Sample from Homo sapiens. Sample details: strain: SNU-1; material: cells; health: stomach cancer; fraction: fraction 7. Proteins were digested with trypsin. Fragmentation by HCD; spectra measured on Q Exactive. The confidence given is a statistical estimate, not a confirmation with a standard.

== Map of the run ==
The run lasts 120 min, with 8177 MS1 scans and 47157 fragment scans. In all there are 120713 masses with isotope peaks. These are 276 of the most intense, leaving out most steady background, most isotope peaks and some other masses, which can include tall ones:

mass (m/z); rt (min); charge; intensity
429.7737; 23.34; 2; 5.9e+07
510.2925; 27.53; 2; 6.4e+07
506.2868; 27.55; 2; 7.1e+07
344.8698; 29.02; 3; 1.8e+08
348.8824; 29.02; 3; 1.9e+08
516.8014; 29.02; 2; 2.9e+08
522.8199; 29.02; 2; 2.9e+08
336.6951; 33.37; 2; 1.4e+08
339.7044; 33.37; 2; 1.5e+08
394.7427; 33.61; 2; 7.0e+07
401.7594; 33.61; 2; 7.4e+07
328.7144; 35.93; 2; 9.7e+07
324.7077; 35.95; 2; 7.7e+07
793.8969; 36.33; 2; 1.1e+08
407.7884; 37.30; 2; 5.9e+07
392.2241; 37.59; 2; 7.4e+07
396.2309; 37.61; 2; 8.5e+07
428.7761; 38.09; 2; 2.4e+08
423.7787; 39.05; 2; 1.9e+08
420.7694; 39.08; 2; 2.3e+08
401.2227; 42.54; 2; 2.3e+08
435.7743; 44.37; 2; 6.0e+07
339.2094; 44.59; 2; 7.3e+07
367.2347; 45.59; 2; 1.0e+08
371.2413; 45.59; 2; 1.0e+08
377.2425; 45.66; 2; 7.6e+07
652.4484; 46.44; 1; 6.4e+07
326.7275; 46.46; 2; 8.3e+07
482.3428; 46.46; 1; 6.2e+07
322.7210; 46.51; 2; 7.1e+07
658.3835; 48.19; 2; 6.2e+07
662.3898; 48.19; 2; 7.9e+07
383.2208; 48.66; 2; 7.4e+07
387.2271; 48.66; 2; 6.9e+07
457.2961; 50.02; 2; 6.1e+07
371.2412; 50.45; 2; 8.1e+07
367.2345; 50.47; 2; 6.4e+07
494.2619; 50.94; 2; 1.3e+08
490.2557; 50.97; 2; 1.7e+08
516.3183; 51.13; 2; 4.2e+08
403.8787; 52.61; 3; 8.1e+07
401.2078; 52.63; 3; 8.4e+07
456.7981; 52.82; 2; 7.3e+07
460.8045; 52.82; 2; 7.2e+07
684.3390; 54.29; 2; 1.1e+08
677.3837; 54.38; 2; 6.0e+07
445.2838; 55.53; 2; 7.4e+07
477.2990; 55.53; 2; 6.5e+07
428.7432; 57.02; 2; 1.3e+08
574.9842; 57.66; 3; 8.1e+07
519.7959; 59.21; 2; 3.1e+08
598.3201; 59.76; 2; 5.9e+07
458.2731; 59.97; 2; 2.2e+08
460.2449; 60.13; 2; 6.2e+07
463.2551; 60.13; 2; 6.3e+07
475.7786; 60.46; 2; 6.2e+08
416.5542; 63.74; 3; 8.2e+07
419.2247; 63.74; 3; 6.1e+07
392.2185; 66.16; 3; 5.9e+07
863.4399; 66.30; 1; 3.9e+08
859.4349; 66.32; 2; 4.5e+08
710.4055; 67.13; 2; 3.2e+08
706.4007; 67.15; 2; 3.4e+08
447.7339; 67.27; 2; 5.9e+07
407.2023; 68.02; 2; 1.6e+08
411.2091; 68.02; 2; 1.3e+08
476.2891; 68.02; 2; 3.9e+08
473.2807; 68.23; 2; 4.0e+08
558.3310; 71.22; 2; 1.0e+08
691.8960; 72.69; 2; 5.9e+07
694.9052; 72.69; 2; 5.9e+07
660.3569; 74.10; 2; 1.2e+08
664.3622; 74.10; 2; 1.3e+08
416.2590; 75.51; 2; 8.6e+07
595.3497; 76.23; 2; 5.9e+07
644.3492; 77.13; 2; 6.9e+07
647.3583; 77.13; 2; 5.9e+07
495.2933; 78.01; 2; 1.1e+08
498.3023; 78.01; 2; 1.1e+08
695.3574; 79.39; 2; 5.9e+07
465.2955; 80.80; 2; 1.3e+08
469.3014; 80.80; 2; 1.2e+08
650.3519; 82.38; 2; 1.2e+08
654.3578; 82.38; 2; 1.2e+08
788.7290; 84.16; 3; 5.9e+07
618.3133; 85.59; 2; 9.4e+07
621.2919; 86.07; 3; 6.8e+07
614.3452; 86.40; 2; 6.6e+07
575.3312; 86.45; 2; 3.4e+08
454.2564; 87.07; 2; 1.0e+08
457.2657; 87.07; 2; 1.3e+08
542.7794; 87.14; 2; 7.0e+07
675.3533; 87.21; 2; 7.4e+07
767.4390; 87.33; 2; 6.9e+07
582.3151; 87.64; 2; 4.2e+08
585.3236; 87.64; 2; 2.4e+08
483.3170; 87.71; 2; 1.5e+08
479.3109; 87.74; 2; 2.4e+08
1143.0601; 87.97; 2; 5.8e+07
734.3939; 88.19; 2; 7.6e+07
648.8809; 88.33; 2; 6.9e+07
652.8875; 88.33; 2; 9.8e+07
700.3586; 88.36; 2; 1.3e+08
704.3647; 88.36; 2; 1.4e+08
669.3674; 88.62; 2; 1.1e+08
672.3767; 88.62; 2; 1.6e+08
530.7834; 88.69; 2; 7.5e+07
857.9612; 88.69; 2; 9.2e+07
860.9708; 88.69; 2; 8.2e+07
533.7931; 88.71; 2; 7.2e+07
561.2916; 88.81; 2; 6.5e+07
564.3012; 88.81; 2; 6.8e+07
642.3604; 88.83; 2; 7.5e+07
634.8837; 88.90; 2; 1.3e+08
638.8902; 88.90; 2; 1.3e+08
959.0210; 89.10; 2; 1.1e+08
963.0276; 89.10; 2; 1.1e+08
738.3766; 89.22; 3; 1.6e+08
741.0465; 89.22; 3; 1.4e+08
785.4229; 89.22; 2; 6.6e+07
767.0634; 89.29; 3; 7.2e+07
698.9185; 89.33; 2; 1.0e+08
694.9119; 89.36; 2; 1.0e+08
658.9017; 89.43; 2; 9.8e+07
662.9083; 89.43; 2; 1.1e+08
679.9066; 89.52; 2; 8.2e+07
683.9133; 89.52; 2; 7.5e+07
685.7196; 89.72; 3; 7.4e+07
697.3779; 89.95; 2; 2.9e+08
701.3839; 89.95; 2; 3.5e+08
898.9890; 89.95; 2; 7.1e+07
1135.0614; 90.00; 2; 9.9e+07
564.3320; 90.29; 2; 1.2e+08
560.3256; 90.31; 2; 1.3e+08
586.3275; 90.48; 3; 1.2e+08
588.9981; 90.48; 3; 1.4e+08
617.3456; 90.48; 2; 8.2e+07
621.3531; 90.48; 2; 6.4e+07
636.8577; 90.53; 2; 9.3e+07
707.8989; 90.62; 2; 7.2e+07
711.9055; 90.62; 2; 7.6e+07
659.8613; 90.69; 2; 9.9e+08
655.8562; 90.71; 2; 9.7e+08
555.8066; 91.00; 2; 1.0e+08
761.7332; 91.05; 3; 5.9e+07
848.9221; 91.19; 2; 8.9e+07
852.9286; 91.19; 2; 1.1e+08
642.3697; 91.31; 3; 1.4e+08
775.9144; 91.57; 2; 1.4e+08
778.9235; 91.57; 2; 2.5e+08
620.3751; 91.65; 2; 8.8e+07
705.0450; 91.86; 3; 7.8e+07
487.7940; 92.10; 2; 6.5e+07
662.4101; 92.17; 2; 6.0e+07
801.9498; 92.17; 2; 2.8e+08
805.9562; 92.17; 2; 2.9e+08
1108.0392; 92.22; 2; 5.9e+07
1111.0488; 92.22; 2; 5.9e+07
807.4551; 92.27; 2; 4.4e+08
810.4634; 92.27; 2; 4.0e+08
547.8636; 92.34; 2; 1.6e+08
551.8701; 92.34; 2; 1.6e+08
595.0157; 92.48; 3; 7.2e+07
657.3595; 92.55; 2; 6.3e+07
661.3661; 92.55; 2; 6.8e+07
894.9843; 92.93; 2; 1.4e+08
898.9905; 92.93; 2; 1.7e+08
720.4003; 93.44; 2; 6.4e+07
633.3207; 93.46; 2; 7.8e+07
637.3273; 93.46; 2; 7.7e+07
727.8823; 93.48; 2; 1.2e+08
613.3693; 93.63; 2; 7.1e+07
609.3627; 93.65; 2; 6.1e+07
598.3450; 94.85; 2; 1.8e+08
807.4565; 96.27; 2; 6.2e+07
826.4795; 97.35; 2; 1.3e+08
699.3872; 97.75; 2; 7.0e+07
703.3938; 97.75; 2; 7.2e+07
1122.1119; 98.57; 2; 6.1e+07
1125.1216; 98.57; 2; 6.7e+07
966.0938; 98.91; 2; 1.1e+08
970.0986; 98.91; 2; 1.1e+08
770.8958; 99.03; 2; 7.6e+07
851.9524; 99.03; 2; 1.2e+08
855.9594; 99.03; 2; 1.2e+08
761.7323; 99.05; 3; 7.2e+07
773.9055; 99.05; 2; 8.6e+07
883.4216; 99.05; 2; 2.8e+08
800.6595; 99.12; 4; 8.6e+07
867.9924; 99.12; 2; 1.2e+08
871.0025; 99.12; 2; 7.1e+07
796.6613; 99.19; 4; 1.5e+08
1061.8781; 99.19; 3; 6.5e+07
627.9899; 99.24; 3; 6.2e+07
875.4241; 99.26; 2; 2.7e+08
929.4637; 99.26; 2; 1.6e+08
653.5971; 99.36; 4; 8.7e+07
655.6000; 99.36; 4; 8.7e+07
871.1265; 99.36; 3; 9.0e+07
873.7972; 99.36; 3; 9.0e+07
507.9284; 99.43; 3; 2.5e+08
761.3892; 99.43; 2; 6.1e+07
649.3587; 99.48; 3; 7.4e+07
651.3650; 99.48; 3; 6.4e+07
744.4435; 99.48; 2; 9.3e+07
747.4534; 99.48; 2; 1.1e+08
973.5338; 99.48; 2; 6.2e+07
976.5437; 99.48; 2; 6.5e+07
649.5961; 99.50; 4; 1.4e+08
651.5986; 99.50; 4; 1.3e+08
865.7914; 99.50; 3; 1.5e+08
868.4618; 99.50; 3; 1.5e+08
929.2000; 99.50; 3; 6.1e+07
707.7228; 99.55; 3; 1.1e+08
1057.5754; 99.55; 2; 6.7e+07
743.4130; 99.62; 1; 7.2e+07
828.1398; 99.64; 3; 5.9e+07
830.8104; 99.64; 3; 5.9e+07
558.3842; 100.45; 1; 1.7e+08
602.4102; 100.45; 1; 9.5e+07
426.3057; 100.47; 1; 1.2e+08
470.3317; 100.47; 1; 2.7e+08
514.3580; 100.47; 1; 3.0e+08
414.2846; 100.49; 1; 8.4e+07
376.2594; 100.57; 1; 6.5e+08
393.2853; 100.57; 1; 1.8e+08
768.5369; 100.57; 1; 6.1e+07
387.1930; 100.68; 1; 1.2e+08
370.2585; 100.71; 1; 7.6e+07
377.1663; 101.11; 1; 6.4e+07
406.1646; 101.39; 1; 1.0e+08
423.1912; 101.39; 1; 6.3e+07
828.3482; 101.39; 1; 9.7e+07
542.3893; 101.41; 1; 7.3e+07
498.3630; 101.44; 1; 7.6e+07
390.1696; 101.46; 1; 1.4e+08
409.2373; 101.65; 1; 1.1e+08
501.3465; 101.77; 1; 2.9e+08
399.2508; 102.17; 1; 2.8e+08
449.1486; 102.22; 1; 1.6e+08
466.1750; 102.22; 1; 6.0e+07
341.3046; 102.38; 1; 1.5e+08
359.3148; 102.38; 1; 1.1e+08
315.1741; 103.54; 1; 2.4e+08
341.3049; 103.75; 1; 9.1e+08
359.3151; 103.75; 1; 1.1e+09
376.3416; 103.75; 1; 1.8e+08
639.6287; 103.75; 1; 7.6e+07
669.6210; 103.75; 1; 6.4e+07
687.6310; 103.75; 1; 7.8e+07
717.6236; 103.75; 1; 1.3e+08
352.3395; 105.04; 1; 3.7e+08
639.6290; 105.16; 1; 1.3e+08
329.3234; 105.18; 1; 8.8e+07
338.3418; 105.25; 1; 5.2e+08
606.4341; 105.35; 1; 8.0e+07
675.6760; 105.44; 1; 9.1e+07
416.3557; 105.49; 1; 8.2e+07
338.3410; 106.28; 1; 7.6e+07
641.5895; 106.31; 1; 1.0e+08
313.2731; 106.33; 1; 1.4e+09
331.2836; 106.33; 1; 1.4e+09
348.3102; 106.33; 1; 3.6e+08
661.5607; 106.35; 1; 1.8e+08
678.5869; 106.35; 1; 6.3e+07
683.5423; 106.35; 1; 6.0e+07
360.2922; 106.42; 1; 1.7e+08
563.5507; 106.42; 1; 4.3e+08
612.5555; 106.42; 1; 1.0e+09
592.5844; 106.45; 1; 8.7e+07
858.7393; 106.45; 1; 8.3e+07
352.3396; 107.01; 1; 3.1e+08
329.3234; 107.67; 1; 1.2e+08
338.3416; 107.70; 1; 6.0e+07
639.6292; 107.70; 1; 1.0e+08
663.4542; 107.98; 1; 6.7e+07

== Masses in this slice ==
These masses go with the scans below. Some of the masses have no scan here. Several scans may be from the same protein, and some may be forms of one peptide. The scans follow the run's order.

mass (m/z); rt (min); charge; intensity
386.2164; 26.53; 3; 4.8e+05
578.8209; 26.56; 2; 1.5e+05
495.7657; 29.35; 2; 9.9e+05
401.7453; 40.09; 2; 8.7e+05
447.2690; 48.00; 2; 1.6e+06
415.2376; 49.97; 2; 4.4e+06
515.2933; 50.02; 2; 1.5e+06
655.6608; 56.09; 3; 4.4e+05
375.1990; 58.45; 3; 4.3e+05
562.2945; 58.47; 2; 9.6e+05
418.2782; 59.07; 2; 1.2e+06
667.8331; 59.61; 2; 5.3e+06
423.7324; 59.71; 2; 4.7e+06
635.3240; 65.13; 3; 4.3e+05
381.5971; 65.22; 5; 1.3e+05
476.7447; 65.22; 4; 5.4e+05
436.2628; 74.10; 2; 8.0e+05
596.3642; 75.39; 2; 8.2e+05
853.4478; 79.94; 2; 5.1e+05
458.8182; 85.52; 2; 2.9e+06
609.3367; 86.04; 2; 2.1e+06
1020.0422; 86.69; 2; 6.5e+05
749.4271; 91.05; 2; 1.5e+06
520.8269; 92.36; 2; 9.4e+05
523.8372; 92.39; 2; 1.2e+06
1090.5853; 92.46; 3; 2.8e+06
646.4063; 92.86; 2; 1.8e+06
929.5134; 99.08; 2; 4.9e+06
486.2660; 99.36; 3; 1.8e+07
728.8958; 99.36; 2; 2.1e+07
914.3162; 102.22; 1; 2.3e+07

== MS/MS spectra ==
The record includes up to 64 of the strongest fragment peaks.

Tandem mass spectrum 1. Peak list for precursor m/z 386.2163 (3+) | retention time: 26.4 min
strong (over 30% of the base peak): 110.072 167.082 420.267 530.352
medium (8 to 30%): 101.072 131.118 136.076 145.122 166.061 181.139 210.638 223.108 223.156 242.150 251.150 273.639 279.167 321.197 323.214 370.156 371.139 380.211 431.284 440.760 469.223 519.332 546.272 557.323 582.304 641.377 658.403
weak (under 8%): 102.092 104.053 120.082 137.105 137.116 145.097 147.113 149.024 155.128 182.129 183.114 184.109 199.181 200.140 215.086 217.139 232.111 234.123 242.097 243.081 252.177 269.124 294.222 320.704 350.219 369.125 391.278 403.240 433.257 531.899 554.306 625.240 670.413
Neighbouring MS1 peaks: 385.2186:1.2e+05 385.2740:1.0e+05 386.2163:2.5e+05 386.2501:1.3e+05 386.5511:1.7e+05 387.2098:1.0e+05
Peptide: QMQVLHPAAR[Label:13C(6)]
Posterior probability: 0.99
Annotation: 101.072 = a(1), 104.053 = immonium M, 110.072 = immonium H, 181.139 = y(1), 210.638 = y(4)²⁺, 223.156 = LH-CO internal, 232.111 = a(2), 242.097 = b(2)-H2O, 243.081 = b(2)-NH3, 251.150 = LH internal, 252.177 = y(2), 279.167 = y(5)²⁺, 323.214 = y(3), 350.219 = VLH internal, 370.156 = b(3)-H2O, 371.139 = b(3)-NH3, 380.211 = prec-H2O³⁺, 403.240 = y(4)-NH3, 420.267 = y(4), 440.760 = y(8)-NH3²⁺, 469.223 = b(4)-H2O, 557.323 = y(5), 582.304 = b(5)-H2O, 670.413 = y(6)

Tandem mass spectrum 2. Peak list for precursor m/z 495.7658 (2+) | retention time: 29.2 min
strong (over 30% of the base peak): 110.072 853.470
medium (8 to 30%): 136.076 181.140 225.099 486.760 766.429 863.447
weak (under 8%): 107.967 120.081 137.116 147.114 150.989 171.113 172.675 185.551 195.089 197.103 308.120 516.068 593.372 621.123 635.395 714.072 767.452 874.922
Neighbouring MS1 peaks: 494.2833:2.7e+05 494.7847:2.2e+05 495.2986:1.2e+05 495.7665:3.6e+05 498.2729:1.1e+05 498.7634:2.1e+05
Peptide: HSMNILNR[Label:13C(6)]
Posterior probability: 0.99
Annotation: 110.072 = immonium H, 181.140 = y(1), 197.103 = a(2), 225.099 = b(2), 486.760 = prec-H2O²⁺, 635.395 = y(5), 766.429 = y(6), 853.470 = y(7)

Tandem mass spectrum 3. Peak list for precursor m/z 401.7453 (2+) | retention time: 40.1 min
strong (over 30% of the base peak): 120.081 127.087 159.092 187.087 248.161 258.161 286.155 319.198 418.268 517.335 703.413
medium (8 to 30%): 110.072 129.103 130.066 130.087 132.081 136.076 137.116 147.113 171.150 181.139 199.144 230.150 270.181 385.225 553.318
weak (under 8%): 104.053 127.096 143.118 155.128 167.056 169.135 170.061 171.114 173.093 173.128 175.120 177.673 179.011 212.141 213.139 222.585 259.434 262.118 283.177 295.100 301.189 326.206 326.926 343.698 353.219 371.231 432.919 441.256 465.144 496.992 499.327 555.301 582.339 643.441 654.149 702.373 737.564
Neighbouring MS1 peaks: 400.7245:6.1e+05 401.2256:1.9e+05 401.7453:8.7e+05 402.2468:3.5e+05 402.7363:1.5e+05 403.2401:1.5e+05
Peptide: VWVVATK
Posterior probability: 0.99
Annotation: 129.103 = y(1)-H2O, 130.087 = y(1)-NH3, 143.118 = VA-CO internal, 147.113 = y(1), 159.092 = immonium W, 171.114 = VA internal, 171.150 = VV-CO internal, 173.093 = AT internal, 199.144 = VV internal, 230.150 = y(2)-H2O, 248.161 = y(2), 258.161 = a(2), 270.181 = VVA internal, 286.155 = b(2), 301.189 = y(3)-H2O, 319.198 = y(3), 343.698 = y(6)-NH3²⁺, 371.231 = VVAT internal, 385.225 = b(3), 418.268 = y(4), 499.327 = y(5)-H2O, 517.335 = y(5), 703.413 = y(6)

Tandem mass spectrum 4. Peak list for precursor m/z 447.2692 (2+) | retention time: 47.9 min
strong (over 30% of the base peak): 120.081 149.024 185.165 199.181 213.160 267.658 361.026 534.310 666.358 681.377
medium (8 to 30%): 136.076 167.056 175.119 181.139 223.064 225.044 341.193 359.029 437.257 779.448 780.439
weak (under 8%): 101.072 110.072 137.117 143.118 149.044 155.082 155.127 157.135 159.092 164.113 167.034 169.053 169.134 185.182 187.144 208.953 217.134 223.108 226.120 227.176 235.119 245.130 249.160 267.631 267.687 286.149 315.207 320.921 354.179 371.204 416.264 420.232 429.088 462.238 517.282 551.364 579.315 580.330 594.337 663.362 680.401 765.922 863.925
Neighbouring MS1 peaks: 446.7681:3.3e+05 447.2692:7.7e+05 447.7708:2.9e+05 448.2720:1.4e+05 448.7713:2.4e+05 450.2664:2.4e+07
Peptide: LVFPGAQR[Label:13C(6)]
Posterior probability: 0.99
Annotation: 101.072 = immonium Q, 120.081 = immonium F, 155.082 = PG internal, 164.113 = y(1)-NH3, 181.139 = y(1), 185.165 = a(2), 213.160 = b(2), 217.134 = FP-CO internal, 226.120 = PGA internal, 245.130 = FP internal, 267.658 = y(5)²⁺, 341.193 = y(6)²⁺, 354.179 = PGAQ internal, 420.232 = y(4)-NH3, 437.257 = y(4), 517.282 = y(5)-NH3, 534.310 = y(5), 681.377 = y(6), 780.439 = y(7)

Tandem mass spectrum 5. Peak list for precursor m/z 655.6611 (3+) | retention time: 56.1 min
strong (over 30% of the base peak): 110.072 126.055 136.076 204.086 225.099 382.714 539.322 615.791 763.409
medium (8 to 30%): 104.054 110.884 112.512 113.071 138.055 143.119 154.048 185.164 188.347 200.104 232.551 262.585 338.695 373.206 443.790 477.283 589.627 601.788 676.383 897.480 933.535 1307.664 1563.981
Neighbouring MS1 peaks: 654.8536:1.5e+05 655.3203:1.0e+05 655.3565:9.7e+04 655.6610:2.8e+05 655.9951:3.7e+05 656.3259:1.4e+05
Peptide: AQSHSFPNYGLSHGLTSR[Label:13C(6)]
Posterior probability: 0.90
Annotation: 110.072 = immonium H, 136.076 = immonium Y, 200.104 = b(2), 204.086 = b(4)-NH3²⁺, 225.099 = SH internal, 338.695 = y(6)²⁺, 373.206 = y(7)-H2O²⁺, 539.322 = y(5), 601.788 = b(11)²⁺, 676.383 = y(6), 763.409 = y(7), 933.535 = y(9), 1307.664 = y(12)

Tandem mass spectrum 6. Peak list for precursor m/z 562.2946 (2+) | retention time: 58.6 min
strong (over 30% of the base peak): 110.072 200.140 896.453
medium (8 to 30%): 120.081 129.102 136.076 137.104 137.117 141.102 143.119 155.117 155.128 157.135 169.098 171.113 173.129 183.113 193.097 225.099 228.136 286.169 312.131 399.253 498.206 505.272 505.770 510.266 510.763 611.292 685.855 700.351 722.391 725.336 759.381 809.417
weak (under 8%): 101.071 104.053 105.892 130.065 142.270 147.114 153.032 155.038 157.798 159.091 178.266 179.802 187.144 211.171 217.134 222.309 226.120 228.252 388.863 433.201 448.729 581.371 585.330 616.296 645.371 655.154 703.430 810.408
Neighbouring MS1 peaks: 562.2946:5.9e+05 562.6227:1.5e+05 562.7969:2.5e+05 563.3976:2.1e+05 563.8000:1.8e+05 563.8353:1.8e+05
Peptide: NLSSHWLMK[Label:13C(6)15N(2)]
Posterior probability: 0.99
Annotation: 104.053 = immonium M, 110.072 = immonium H, 137.117 = y(1)-H2O, 155.128 = y(1), 159.091 = immonium W, 200.140 = a(2), 225.099 = SH internal, 228.136 = b(2), 286.169 = y(2), 312.131 = SSH internal, 399.253 = y(3), 448.729 = y(7)²⁺, 498.206 = SSHW internal, 505.272 = y(8)²⁺, 505.770 = y(8)²⁺ 13C, 585.330 = y(4), 722.391 = y(5), 725.336 = b(6), 809.417 = y(6), 896.453 = y(7)

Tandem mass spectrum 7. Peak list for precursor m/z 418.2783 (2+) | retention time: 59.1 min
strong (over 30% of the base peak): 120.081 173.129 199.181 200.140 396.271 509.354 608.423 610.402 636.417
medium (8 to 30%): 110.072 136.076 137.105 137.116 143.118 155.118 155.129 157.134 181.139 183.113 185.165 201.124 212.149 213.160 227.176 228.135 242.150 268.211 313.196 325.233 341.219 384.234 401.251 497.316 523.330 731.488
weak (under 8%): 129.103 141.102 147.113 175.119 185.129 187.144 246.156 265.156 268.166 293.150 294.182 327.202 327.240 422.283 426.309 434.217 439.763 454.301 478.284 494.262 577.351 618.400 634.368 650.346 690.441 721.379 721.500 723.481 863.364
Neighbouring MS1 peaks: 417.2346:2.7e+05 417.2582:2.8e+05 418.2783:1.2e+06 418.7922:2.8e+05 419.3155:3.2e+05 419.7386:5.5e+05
Peptide: NLVLAGIK[Label:13C(6)15N(2)]
Posterior probability: 0.99
Annotation: 137.116 = y(1)-H2O, 155.129 = y(1), 200.140 = a(2), 228.135 = b(2), 242.150 = LAG internal, 268.211 = y(2), 325.233 = y(3), 327.202 = b(3), 341.219 = VLAG internal, 396.271 = y(4), 422.283 = b(4)-H2O, 509.354 = y(5), 608.423 = y(6), 721.500 = y(7)

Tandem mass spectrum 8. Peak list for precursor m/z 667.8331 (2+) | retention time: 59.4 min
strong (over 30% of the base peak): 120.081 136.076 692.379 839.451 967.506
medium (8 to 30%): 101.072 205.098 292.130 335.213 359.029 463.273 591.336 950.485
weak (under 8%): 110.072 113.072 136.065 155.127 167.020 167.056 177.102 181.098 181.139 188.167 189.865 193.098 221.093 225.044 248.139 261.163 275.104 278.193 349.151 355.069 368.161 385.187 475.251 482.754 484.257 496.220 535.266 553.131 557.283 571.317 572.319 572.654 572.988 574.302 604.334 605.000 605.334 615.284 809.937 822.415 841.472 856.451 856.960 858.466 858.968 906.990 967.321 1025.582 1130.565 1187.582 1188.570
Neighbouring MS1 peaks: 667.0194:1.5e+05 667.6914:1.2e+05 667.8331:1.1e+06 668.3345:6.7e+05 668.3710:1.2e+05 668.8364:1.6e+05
Peptide: FGYQFTQQGPR[Label:13C(6)]
Posterior probability: 0.99
Annotation: 101.072 = immonium Q, 120.081 = immonium F, 136.076 = immonium Y, 177.102 = a(2), 181.139 = y(1), 193.098 = GY-CO internal, 205.098 = b(2), 221.093 = GY internal, 261.163 = y(2)-NH3, 278.193 = y(2), 292.130 = YQ internal, 335.213 = y(3), 349.151 = GYQ internal, 368.161 = b(3), 463.273 = y(4), 475.251 = y(8)-H2O²⁺, 484.257 = y(8)²⁺, 496.220 = b(4), 574.302 = y(5)-NH3, 591.336 = y(5), 692.379 = y(6), 822.415 = y(7)-NH3, 839.451 = y(7), 950.485 = y(8)-NH3, 967.506 = y(8), 1130.565 = y(9), 1187.582 = y(10)

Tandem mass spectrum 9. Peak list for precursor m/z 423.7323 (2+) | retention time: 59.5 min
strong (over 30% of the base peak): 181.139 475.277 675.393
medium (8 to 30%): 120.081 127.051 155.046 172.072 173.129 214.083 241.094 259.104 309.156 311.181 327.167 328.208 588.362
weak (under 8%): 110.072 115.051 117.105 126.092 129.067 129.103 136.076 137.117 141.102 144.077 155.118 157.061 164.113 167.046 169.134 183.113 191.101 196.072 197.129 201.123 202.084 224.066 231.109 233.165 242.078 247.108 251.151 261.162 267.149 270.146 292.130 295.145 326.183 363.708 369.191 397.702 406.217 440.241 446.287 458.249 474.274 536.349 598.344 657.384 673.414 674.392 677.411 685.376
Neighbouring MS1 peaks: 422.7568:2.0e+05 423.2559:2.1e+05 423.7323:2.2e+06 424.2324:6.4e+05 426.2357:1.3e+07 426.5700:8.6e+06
Peptide: GNSLFFR[Label:13C(6)]
Posterior probability: 0.99
Annotation: 120.081 = immonium F, 144.077 = a(2), 155.046 = b(2)-NH3, 164.113 = y(1)-NH3, 172.072 = b(2), 173.129 = SL-CO internal, 181.139 = y(1), 183.113 = SL-H2O internal, 201.123 = SL internal, 202.084 = NS internal, 231.109 = a(3), 233.165 = LF-CO internal, 241.094 = b(3)-H2O, 242.078 = b(3)-NH3, 259.104 = b(3), 261.162 = LF internal, 267.149 = FF-CO internal, 295.145 = FF internal, 311.181 = y(2)-NH3, 328.208 = y(2), 458.249 = y(3)-NH3, 475.277 = y(3), 588.362 = y(4), 657.384 = y(5)-H2O, 675.393 = y(5)

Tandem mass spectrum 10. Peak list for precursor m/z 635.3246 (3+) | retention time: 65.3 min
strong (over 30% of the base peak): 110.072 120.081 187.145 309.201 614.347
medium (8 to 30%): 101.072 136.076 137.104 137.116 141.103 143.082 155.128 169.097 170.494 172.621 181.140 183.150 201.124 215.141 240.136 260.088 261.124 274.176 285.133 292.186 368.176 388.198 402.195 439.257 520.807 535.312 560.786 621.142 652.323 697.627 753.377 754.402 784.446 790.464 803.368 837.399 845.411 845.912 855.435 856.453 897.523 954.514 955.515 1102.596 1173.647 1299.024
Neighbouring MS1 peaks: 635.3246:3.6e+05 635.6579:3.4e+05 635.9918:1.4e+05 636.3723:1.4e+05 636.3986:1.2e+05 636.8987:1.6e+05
Peptide: TLNAHEHFVTSLDFHK[Label:13C(6)15N(2)]
Posterior probability: 0.99
Annotation: 110.072 = immonium H, 120.081 = immonium F, 137.116 = y(1)-H2O, 155.128 = y(1), 187.145 = a(2), 201.124 = VT internal, 215.141 = b(2), 274.176 = y(2)-H2O, 285.133 = HF internal, 292.186 = y(2), 402.195 = b(7)²⁺, 439.257 = y(3), 754.402 = y(6), 803.368 = b(7), 845.411 = y(14)²⁺, 845.912 = y(14)²⁺ 13C, 855.435 = y(7), 954.514 = y(8), 955.515 = y(8) 13C

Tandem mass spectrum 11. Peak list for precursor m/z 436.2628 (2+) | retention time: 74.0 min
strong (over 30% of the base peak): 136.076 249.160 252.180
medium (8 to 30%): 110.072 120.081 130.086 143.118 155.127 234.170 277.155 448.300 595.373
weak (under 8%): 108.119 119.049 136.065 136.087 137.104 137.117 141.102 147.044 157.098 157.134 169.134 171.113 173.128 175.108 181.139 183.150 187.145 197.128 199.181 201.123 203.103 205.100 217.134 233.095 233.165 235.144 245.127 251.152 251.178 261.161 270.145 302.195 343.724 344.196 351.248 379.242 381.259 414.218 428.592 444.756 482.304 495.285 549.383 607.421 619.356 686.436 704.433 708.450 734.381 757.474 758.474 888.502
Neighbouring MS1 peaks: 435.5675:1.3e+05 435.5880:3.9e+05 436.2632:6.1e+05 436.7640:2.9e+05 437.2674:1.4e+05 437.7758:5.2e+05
Peptide: YLFPVPK[Label:13C(6)15N(2)]
Posterior probability: 0.99
Annotation: 120.081 = immonium F, 136.076 = immonium Y, 137.117 = y(1)-H2O, 155.127 = y(1), 169.134 = PV-CO internal, 197.128 = PV internal, 217.134 = FP-CO internal, 233.165 = LF-CO internal, 234.170 = y(2)-H2O, 245.127 = FP internal, 249.160 = a(2), 252.180 = y(2), 261.161 = LF internal, 277.155 = b(2), 344.196 = FPV internal, 351.248 = y(3), 448.300 = y(4), 595.373 = y(5), 708.450 = y(6)

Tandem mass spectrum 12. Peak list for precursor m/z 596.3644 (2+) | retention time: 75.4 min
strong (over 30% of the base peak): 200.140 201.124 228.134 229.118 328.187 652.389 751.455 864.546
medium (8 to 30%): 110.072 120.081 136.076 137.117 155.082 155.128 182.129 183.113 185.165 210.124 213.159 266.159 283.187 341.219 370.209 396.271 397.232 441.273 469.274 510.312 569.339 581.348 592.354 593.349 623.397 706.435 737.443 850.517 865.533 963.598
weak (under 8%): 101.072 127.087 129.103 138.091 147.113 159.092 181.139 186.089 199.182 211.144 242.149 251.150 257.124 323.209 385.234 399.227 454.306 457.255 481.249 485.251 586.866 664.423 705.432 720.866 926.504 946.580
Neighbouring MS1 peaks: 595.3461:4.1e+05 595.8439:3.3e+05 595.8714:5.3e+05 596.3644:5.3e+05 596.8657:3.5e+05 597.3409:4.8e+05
Peptide: DLVIVAANLQK[Label:13C(6)15N(2)]
Posterior probability: 0.99
Annotation: 101.072 = immonium Q, 137.117 = y(1)-H2O, 155.128 = y(1), 185.165 = LV-CO internal, 186.089 = AN internal, 200.140 = NL-CO internal, 201.124 = a(2), 213.159 = LV internal, 228.134 = NL internal, 229.118 = b(2), 242.149 = LQ internal, 257.124 = AAN internal, 266.159 = y(2)-NH3, 283.187 = y(2), 328.187 = b(3), 370.209 = AANL internal, 396.271 = y(3), 441.273 = b(4), 510.312 = y(4), 581.348 = y(5), 652.389 = y(6), 751.455 = y(7), 864.546 = y(8), 946.580 = y(9)-NH3, 963.598 = y(9)

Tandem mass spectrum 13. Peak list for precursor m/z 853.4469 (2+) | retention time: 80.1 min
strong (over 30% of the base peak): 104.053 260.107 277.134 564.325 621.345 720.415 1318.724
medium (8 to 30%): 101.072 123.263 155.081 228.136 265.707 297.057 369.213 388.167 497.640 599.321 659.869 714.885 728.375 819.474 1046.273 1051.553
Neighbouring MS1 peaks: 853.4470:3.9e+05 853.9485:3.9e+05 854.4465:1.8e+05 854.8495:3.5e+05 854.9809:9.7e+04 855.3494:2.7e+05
Peptide: AGMQPGLTMVVGPPGTGK[Label:13C(6)15N(2)]
Posterior probability: 0.90
Annotation: 101.072 = a(2), 104.053 = immonium M, 155.081 = PG internal, 260.107 = b(3), 369.213 = PGLT internal, 388.167 = b(4), 564.325 = y(6), 599.321 = PGLTMV internal, 621.345 = y(7), 659.869 = y(14)²⁺, 714.885 = y(15)-H2O²⁺, 720.415 = y(8), 819.474 = y(9), 1318.724 = y(14)

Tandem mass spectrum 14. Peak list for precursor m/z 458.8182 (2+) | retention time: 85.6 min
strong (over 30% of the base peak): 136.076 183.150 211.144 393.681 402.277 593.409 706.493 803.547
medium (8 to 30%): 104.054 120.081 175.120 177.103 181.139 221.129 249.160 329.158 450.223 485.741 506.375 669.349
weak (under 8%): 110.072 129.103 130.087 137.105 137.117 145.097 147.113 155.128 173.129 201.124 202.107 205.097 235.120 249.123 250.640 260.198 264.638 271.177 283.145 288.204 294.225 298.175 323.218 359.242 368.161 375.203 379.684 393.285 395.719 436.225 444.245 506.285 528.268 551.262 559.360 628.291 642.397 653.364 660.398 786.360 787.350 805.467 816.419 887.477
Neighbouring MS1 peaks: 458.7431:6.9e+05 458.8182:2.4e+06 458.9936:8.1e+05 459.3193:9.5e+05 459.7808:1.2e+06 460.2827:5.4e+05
Peptide: IPISLVLR[Label:13C(6)]
Posterior probability: 0.99
Annotation: 173.129 = IS-CO internal, 181.139 = y(1), 183.150 = a(2), 201.124 = IS internal, 211.144 = b(2), 288.204 = y(5)-H2O²⁺, 294.225 = y(2), 298.175 = PIS internal, 402.277 = y(7)²⁺, 506.375 = y(4), 593.409 = y(5), 706.493 = y(6), 803.547 = y(7)

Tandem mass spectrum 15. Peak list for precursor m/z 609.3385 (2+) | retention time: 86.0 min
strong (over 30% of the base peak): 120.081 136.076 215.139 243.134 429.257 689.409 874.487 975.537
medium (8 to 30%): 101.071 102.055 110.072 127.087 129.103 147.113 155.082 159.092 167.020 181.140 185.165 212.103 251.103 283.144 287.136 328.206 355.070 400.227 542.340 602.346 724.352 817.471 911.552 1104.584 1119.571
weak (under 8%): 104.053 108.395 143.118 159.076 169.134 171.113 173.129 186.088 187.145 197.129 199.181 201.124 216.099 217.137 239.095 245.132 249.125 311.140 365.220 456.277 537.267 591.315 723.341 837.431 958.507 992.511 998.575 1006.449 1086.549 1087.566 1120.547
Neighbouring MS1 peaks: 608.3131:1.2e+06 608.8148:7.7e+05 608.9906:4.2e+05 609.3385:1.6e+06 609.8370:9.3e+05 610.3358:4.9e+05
Peptide: LETGQFLTFR[Label:13C(6)]
Posterior probability: 0.99
Annotation: 101.071 = immonium Q, 102.055 = immonium E, 120.081 = immonium F, 159.076 = TG internal, 181.140 = y(1), 186.088 = GQ internal, 215.139 = a(2), 243.134 = b(2), 249.125 = TF internal, 287.136 = TGQ internal, 328.206 = y(2), 429.257 = y(3), 542.340 = y(4), 689.409 = y(5), 817.471 = y(6), 874.487 = y(7), 958.507 = y(8)-NH3, 975.537 = y(8), 1104.584 = y(9)

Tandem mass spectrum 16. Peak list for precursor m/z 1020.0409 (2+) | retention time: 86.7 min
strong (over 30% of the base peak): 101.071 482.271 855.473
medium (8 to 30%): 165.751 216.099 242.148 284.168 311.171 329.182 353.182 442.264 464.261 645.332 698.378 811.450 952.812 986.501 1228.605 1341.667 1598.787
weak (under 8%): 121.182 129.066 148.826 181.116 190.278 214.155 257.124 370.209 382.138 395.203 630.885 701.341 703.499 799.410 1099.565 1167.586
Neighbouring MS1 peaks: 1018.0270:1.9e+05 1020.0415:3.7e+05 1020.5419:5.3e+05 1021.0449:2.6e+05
Peptide: ISQIQQLNQMPLYPTEK[Label:13C(6)15N(2)]
Posterior probability: 0.99
Annotation: 101.071 = immonium Q, 214.155 = QI-CO internal, 216.099 = SQ internal, 242.148 = QI internal, 257.124 = QQ internal, 284.168 = y(2), 311.171 = b(3)-H2O, 329.182 = b(3), 370.209 = QIQ internal, 442.264 = b(4), 464.261 = y(4)-H2O, 482.271 = y(4), 645.332 = y(5), 698.378 = b(6), 799.410 = y(13)²⁺, 855.473 = y(7), 986.501 = y(8), 1167.586 = b(10)-NH3, 1228.605 = y(10)

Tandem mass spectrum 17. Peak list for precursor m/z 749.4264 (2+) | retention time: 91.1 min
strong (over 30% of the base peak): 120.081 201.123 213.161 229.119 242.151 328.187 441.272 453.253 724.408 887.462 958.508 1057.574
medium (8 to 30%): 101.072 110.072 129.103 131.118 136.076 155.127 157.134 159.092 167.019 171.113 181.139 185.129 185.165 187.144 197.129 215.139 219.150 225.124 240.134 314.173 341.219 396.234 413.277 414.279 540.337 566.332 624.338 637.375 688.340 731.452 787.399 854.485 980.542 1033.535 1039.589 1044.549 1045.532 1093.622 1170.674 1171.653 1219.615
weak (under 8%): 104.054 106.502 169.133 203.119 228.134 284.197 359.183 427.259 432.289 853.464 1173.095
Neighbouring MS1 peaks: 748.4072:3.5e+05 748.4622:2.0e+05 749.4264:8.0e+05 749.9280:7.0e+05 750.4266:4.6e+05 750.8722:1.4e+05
Peptide: DIVLVAYSALGSQR[Label:13C(6)]
Posterior probability: 0.99
Annotation: 101.072 = immonium Q, 136.076 = immonium Y, 157.134 = AL-CO internal, 171.113 = VA internal, 181.139 = y(1), 185.129 = AL internal, 185.165 = IV-CO internal, 201.123 = a(2), 213.161 = IV internal, 229.119 = b(2), 242.151 = ALG internal, 284.197 = LVA internal, 328.187 = b(3), 396.234 = y(3), 413.277 = a(4), 441.272 = b(4), 453.253 = y(4), 540.337 = b(5), 566.332 = y(5), 637.375 = y(6), 724.408 = y(7), 887.462 = y(8), 958.508 = y(9), 1057.574 = y(10), 1170.674 = y(11)

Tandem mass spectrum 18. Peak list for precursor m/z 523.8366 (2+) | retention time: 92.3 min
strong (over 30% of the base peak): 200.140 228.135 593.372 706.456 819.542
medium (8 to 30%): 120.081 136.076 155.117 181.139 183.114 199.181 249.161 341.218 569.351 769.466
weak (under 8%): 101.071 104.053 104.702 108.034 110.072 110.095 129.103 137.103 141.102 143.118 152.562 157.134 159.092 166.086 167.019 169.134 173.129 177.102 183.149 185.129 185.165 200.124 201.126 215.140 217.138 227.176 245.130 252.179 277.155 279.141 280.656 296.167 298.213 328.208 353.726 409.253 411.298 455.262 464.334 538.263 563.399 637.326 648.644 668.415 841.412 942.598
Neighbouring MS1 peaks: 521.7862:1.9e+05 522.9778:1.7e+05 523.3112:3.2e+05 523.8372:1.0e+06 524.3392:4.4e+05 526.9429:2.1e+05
Peptide: NIIIALIDR[Label:13C(6)]
Posterior probability: 0.99
Annotation: 157.134 = IA-CO internal, 181.139 = y(1), 185.129 = IA internal, 199.181 = II-CO internal, 200.140 = a(2), 227.176 = II internal, 228.135 = b(2), 279.141 = y(2)-NH3, 296.167 = y(2), 298.213 = IIA internal, 341.218 = b(3), 409.253 = y(3), 411.298 = IIIA internal, 593.372 = y(5), 706.456 = y(6), 819.542 = y(7)

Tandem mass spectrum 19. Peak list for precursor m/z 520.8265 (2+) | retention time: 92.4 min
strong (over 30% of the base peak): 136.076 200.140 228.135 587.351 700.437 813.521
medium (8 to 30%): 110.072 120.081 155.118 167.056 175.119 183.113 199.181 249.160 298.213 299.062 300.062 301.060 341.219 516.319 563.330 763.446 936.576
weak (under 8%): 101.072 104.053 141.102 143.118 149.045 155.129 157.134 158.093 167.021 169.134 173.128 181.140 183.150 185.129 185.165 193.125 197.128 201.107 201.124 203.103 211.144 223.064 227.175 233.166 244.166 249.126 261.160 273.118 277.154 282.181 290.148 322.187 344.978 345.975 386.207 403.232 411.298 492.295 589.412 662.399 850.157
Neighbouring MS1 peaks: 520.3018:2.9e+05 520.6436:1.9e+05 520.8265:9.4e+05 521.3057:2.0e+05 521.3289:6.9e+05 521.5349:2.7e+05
Against scan 18, the neutral mass is about 6.02 Da lighter. The peaks in common include scan 18's b(2) and b(3). Moved by the same mass: scan 18's y(1) to 175.119, y(2) to 290.148, y(3) to 403.232, y(5) to 587.351, y(6) to 700.437.
Peptide: NIIIALIDR
Posterior probability: 0.99
Annotation: 157.134 = IA-CO internal, 158.093 = y(1)-NH3, 175.119 = y(1), 185.129 = IA internal, 199.181 = II-CO internal, 200.140 = a(2), 227.175 = II internal, 228.135 = b(2), 273.118 = y(2)-NH3, 290.148 = y(2), 298.213 = IIA internal, 341.219 = b(3), 386.207 = y(3)-NH3, 403.232 = y(3), 411.298 = IIIA internal, 516.319 = y(4), 587.351 = y(5), 700.437 = y(6), 813.521 = y(7)
Further peaks fit a co-eluting peptide: YLTVAAVFR, 2+, precursor 520.30. Ions: 277.154 = b(2), 322.187 = y(2), 492.295 = y(4), 563.330 = y(5), 662.399 = y(6), 763.446 = y(7)

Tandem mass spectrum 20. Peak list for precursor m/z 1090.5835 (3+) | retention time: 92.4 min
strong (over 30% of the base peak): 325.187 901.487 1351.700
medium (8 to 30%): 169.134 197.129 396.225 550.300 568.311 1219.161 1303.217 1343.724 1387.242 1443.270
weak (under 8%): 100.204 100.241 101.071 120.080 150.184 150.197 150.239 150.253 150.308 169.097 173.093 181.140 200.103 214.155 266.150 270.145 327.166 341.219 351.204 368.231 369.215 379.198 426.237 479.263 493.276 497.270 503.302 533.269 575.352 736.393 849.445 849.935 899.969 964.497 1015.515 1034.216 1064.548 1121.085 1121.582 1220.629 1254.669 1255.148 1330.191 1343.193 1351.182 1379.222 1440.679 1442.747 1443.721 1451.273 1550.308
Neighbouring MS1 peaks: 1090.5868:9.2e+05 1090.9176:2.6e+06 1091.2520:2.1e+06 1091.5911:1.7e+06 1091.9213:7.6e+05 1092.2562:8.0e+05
Peptide: TAPVQAPPAPVIVTETPEPAMTSGVYR[Label:13C(6)]PPGAR[Label:13C(6)]
Posterior probability: 0.99
Annotation: 101.071 = immonium Q, 169.097 = AP internal, 169.134 = PV-CO internal, 173.093 = b(2), 181.140 = y(1), 197.129 = PV internal, 200.103 = QA internal, 266.150 = APP internal, 270.145 = b(3), 325.187 = PVQ internal, 341.219 = a(4), 351.204 = b(4)-H2O, 369.215 = b(4), 396.225 = APVQ internal, 479.263 = b(5)-H2O, 493.276 = PVQAP internal, 497.270 = b(5), 503.302 = y(5), 550.300 = b(6)-H2O, 568.311 = b(6), 575.352 = PPAPVI internal, 736.393 = y(14)²⁺, 849.445 = y(16)²⁺, 899.969 = y(17)²⁺, 964.497 = y(18)²⁺, 1064.548 = y(20)²⁺, 1121.085 = y(21)²⁺, 1121.582 = y(21)²⁺ 13C, 1219.161 = y(23)²⁺, 1254.669 = y(24)²⁺, 1343.193 = y(26)-NH3²⁺, 1387.242 = y(27)²⁺, 1442.747 = y(28)-NH3²⁺, 1451.273 = y(28)²⁺

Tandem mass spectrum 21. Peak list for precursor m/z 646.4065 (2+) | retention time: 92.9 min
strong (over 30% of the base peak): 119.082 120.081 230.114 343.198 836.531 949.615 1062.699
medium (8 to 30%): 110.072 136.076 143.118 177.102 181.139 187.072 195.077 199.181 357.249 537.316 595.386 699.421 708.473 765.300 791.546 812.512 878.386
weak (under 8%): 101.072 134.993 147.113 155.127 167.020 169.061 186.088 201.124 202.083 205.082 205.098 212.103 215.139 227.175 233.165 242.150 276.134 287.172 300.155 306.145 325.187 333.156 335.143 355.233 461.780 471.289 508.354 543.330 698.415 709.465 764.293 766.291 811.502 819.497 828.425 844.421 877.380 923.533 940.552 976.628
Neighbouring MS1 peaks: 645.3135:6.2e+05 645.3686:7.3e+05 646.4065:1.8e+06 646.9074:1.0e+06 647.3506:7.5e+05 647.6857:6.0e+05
Peptide: TQLIQLSTLLR[Label:13C(6)]
Posterior probability: 0.99
Annotation: 101.072 = immonium Q, 181.139 = y(1), 199.181 = LI-CO internal, 201.124 = LS internal, 212.103 = b(2)-H2O, 215.139 = TL internal, 227.175 = LI internal, 230.114 = b(2), 242.150 = QL internal, 325.187 = b(3)-H2O, 343.198 = b(3), 355.233 = QLI internal, 508.354 = y(4), 595.386 = y(5), 708.473 = y(6), 819.497 = y(7)-NH3, 836.531 = y(7), 949.615 = y(8), 1062.699 = y(9)

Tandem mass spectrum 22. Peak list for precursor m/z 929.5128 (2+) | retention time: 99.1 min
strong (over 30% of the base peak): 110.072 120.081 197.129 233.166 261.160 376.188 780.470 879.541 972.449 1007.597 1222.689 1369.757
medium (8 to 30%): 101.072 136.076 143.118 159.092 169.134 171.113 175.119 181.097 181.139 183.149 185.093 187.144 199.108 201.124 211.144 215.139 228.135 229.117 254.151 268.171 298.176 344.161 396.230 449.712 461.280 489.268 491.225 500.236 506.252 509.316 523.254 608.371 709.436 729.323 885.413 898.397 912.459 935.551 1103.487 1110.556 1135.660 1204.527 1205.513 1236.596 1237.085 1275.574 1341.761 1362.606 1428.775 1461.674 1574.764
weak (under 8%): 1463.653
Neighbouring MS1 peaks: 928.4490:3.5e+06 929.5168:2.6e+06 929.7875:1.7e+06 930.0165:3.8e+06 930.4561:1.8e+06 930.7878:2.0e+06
Peptide: LFDIFSQQVATVIQSR[Label:13C(6)]
Posterior probability: 0.99
Annotation: 101.072 = immonium Q, 120.081 = immonium F, 143.118 = VA-CO internal, 171.113 = VA internal, 181.139 = y(1), 201.124 = TV internal, 228.135 = QV internal, 229.117 = DI internal, 233.166 = a(2), 261.160 = b(2), 268.171 = y(2), 376.188 = b(3), 396.230 = y(3), 461.280 = a(4), 489.268 = b(4), 491.225 = FSQQ internal, 509.316 = y(4), 523.254 = FDIF internal, 709.436 = y(6), 780.470 = y(7), 879.541 = y(8), 1007.597 = y(9), 1135.660 = y(10), 1222.689 = y(11), 1369.757 = y(12)

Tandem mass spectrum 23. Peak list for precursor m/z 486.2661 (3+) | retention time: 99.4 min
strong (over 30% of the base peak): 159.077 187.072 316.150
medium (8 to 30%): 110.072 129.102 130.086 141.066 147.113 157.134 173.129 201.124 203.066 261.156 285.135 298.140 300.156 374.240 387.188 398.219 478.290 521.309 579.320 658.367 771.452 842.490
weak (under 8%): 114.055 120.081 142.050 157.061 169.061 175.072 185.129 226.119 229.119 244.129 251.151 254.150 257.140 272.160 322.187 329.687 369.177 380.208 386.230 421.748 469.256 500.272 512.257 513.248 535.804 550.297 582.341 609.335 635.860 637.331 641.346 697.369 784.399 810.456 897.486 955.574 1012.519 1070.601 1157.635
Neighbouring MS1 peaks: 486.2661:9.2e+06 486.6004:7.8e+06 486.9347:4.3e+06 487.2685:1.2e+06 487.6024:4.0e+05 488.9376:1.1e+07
Peptide: DALSDLALHFLNK
Posterior probability: 0.99
Annotation: 110.072 = immonium H, 120.081 = immonium F, 129.102 = y(1)-H2O, 130.086 = y(1)-NH3, 147.113 = y(1), 157.134 = AL-CO internal, 159.077 = a(2), 169.061 = b(2)-H2O, 173.129 = LS-CO internal, 175.072 = SD-CO internal, 185.129 = AL internal, 187.072 = b(2), 201.124 = LS internal, 203.066 = SD internal, 229.119 = DL internal, 244.129 = y(2)-NH3, 251.151 = LH internal, 257.140 = HF-CO internal, 261.156 = y(2), 272.160 = a(3), 285.135 = HF internal, 298.140 = LSD-H2O internal, 300.156 = b(3), 316.150 = LSD internal, 322.187 = ALH internal, 329.687 = y(5)²⁺, 369.177 = b(4)-H2O, 374.240 = y(3), 386.230 = y(6)²⁺, 387.188 = b(4), 398.219 = LHF internal, 421.748 = y(7)²⁺, 469.256 = ALHF internal, 478.290 = y(8)²⁺, 521.309 = y(4), 535.804 = y(9)²⁺, 579.320 = y(10)²⁺, 635.860 = y(11)²⁺, 641.346 = y(5)-NH3, 658.367 = y(5), 771.452 = y(6), 842.490 = y(7), 955.574 = y(8), 1070.601 = y(9), 1157.635 = y(10)

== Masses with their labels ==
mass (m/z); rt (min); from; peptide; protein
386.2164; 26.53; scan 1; QMQVLHPAAR[Label:13C(6)]; CCT4
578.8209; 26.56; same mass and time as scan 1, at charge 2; QMQVLHPAAR[Label:13C(6)]; CCT4
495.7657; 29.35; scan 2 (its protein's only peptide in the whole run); HSMNILNR[Label:13C(6)]; DDX19A (or a close relative) (rests on one peptide)
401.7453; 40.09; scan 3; VWVVATK; PAFAH1B1
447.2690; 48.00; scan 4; LVFPGAQR[Label:13C(6)]; IMP4
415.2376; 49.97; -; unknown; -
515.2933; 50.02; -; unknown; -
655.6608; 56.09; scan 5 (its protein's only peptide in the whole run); AQSHSFPNYGLSHGLTSR[Label:13C(6)]; HDHD3 (rests on one peptide)
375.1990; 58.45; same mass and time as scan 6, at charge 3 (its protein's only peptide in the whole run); NLSSHWLMK[Label:13C(6)15N(2)]; THYN1 (rests on one peptide)
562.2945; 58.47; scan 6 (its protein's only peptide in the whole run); NLSSHWLMK[Label:13C(6)15N(2)]; THYN1 (rests on one peptide)
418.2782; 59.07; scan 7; NLVLAGIK[Label:13C(6)15N(2)]; UBA6
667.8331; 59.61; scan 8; FGYQFTQQGPR[Label:13C(6)]; TMOD3
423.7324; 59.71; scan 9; GNSLFFR[Label:13C(6)]; MTCH2
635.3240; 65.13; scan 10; TLNAHEHFVTSLDFHK[Label:13C(6)15N(2)]; PAFAH1B1
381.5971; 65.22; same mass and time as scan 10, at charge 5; TLNAHEHFVTSLDFHK[Label:13C(6)15N(2)]; PAFAH1B1
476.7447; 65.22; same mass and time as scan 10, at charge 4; TLNAHEHFVTSLDFHK[Label:13C(6)15N(2)]; PAFAH1B1
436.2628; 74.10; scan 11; YLFPVPK[Label:13C(6)15N(2)]; IMP4
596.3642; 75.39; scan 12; DLVIVAANLQK[Label:13C(6)15N(2)]; OXSR1
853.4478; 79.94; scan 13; AGMQPGLTMVVGPPGTGK[Label:13C(6)15N(2)]; AQR
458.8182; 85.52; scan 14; IPISLVLR[Label:13C(6)]; OXSR1
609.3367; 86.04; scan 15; LETGQFLTFR[Label:13C(6)]; UBA6
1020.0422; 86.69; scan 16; ISQIQQLNQMPLYPTEK[Label:13C(6)15N(2)]; AQR
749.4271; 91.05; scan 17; DIVLVAYSALGSQR[Label:13C(6)]; AKR1C3 (or a close relative)
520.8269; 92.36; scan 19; NIIIALIDR; VPS35
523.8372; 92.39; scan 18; NIIIALIDR[Label:13C(6)]; VPS35
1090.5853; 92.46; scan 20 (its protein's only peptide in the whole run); TAPVQAPPAPVIVTETPEPAMTSGVYR[Label:13C(6)]PPGAR[Label:13C(6)]; CDV3 (rests on one peptide)
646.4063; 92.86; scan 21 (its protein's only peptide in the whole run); TQLIQLSTLLR[Label:13C(6)]; TBC1D15 (rests on one peptide)
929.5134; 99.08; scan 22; LFDIFSQQVATVIQSR[Label:13C(6)]; VPS35
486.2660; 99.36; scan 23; DALSDLALHFLNK; CCT4
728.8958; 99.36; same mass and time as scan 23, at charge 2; DALSDLALHFLNK; CCT4
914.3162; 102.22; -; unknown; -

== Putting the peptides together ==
- Scans 1 and 23: 2 peptides of T-complex protein 1 subunit delta (CCT4, P50991). These scans cover residues 80-89 and 307-319 of its 539 residues.
- Scans 3 and 10: 2 peptides of Platelet-activating factor acetylhydrolase IB subunit beta (PAFAH1B1, P43034). These scans cover residues 260-266 and 375-390 of its 410 residues.
- Scans 4 and 11: 2 peptides of U3 small nucleolar ribonucleoprotein protein IMP4 (IMP4, Q96G21). These scans cover residues 106-113 and 205-211 of its 291 residues.
- Scans 7 and 15: 2 peptides of Ubiquitin-like modifier-activating enzyme 6 (UBA6, A0AVT1). These scans cover residues 79-86 and 239-248 of its 1052 residues.
- Scans 12 and 14: 2 peptides of Serine/threonine-protein kinase OSR1 (OXSR1, O95747). These scans cover residues 432-439 and 478-488 of its 527 residues.
- Scans 13 and 16: 2 peptides of RNA helicase aquarius (AQR, O60306). These scans cover residues 415-431 and 812-829 of its 1485 residues.
- Scans 18, 19 and 22: 2 peptides of Vacuolar protein sorting-associated protein 35 (VPS35, Q96QK1). These scans cover residues 297-305 and 324-339 of its 796 residues.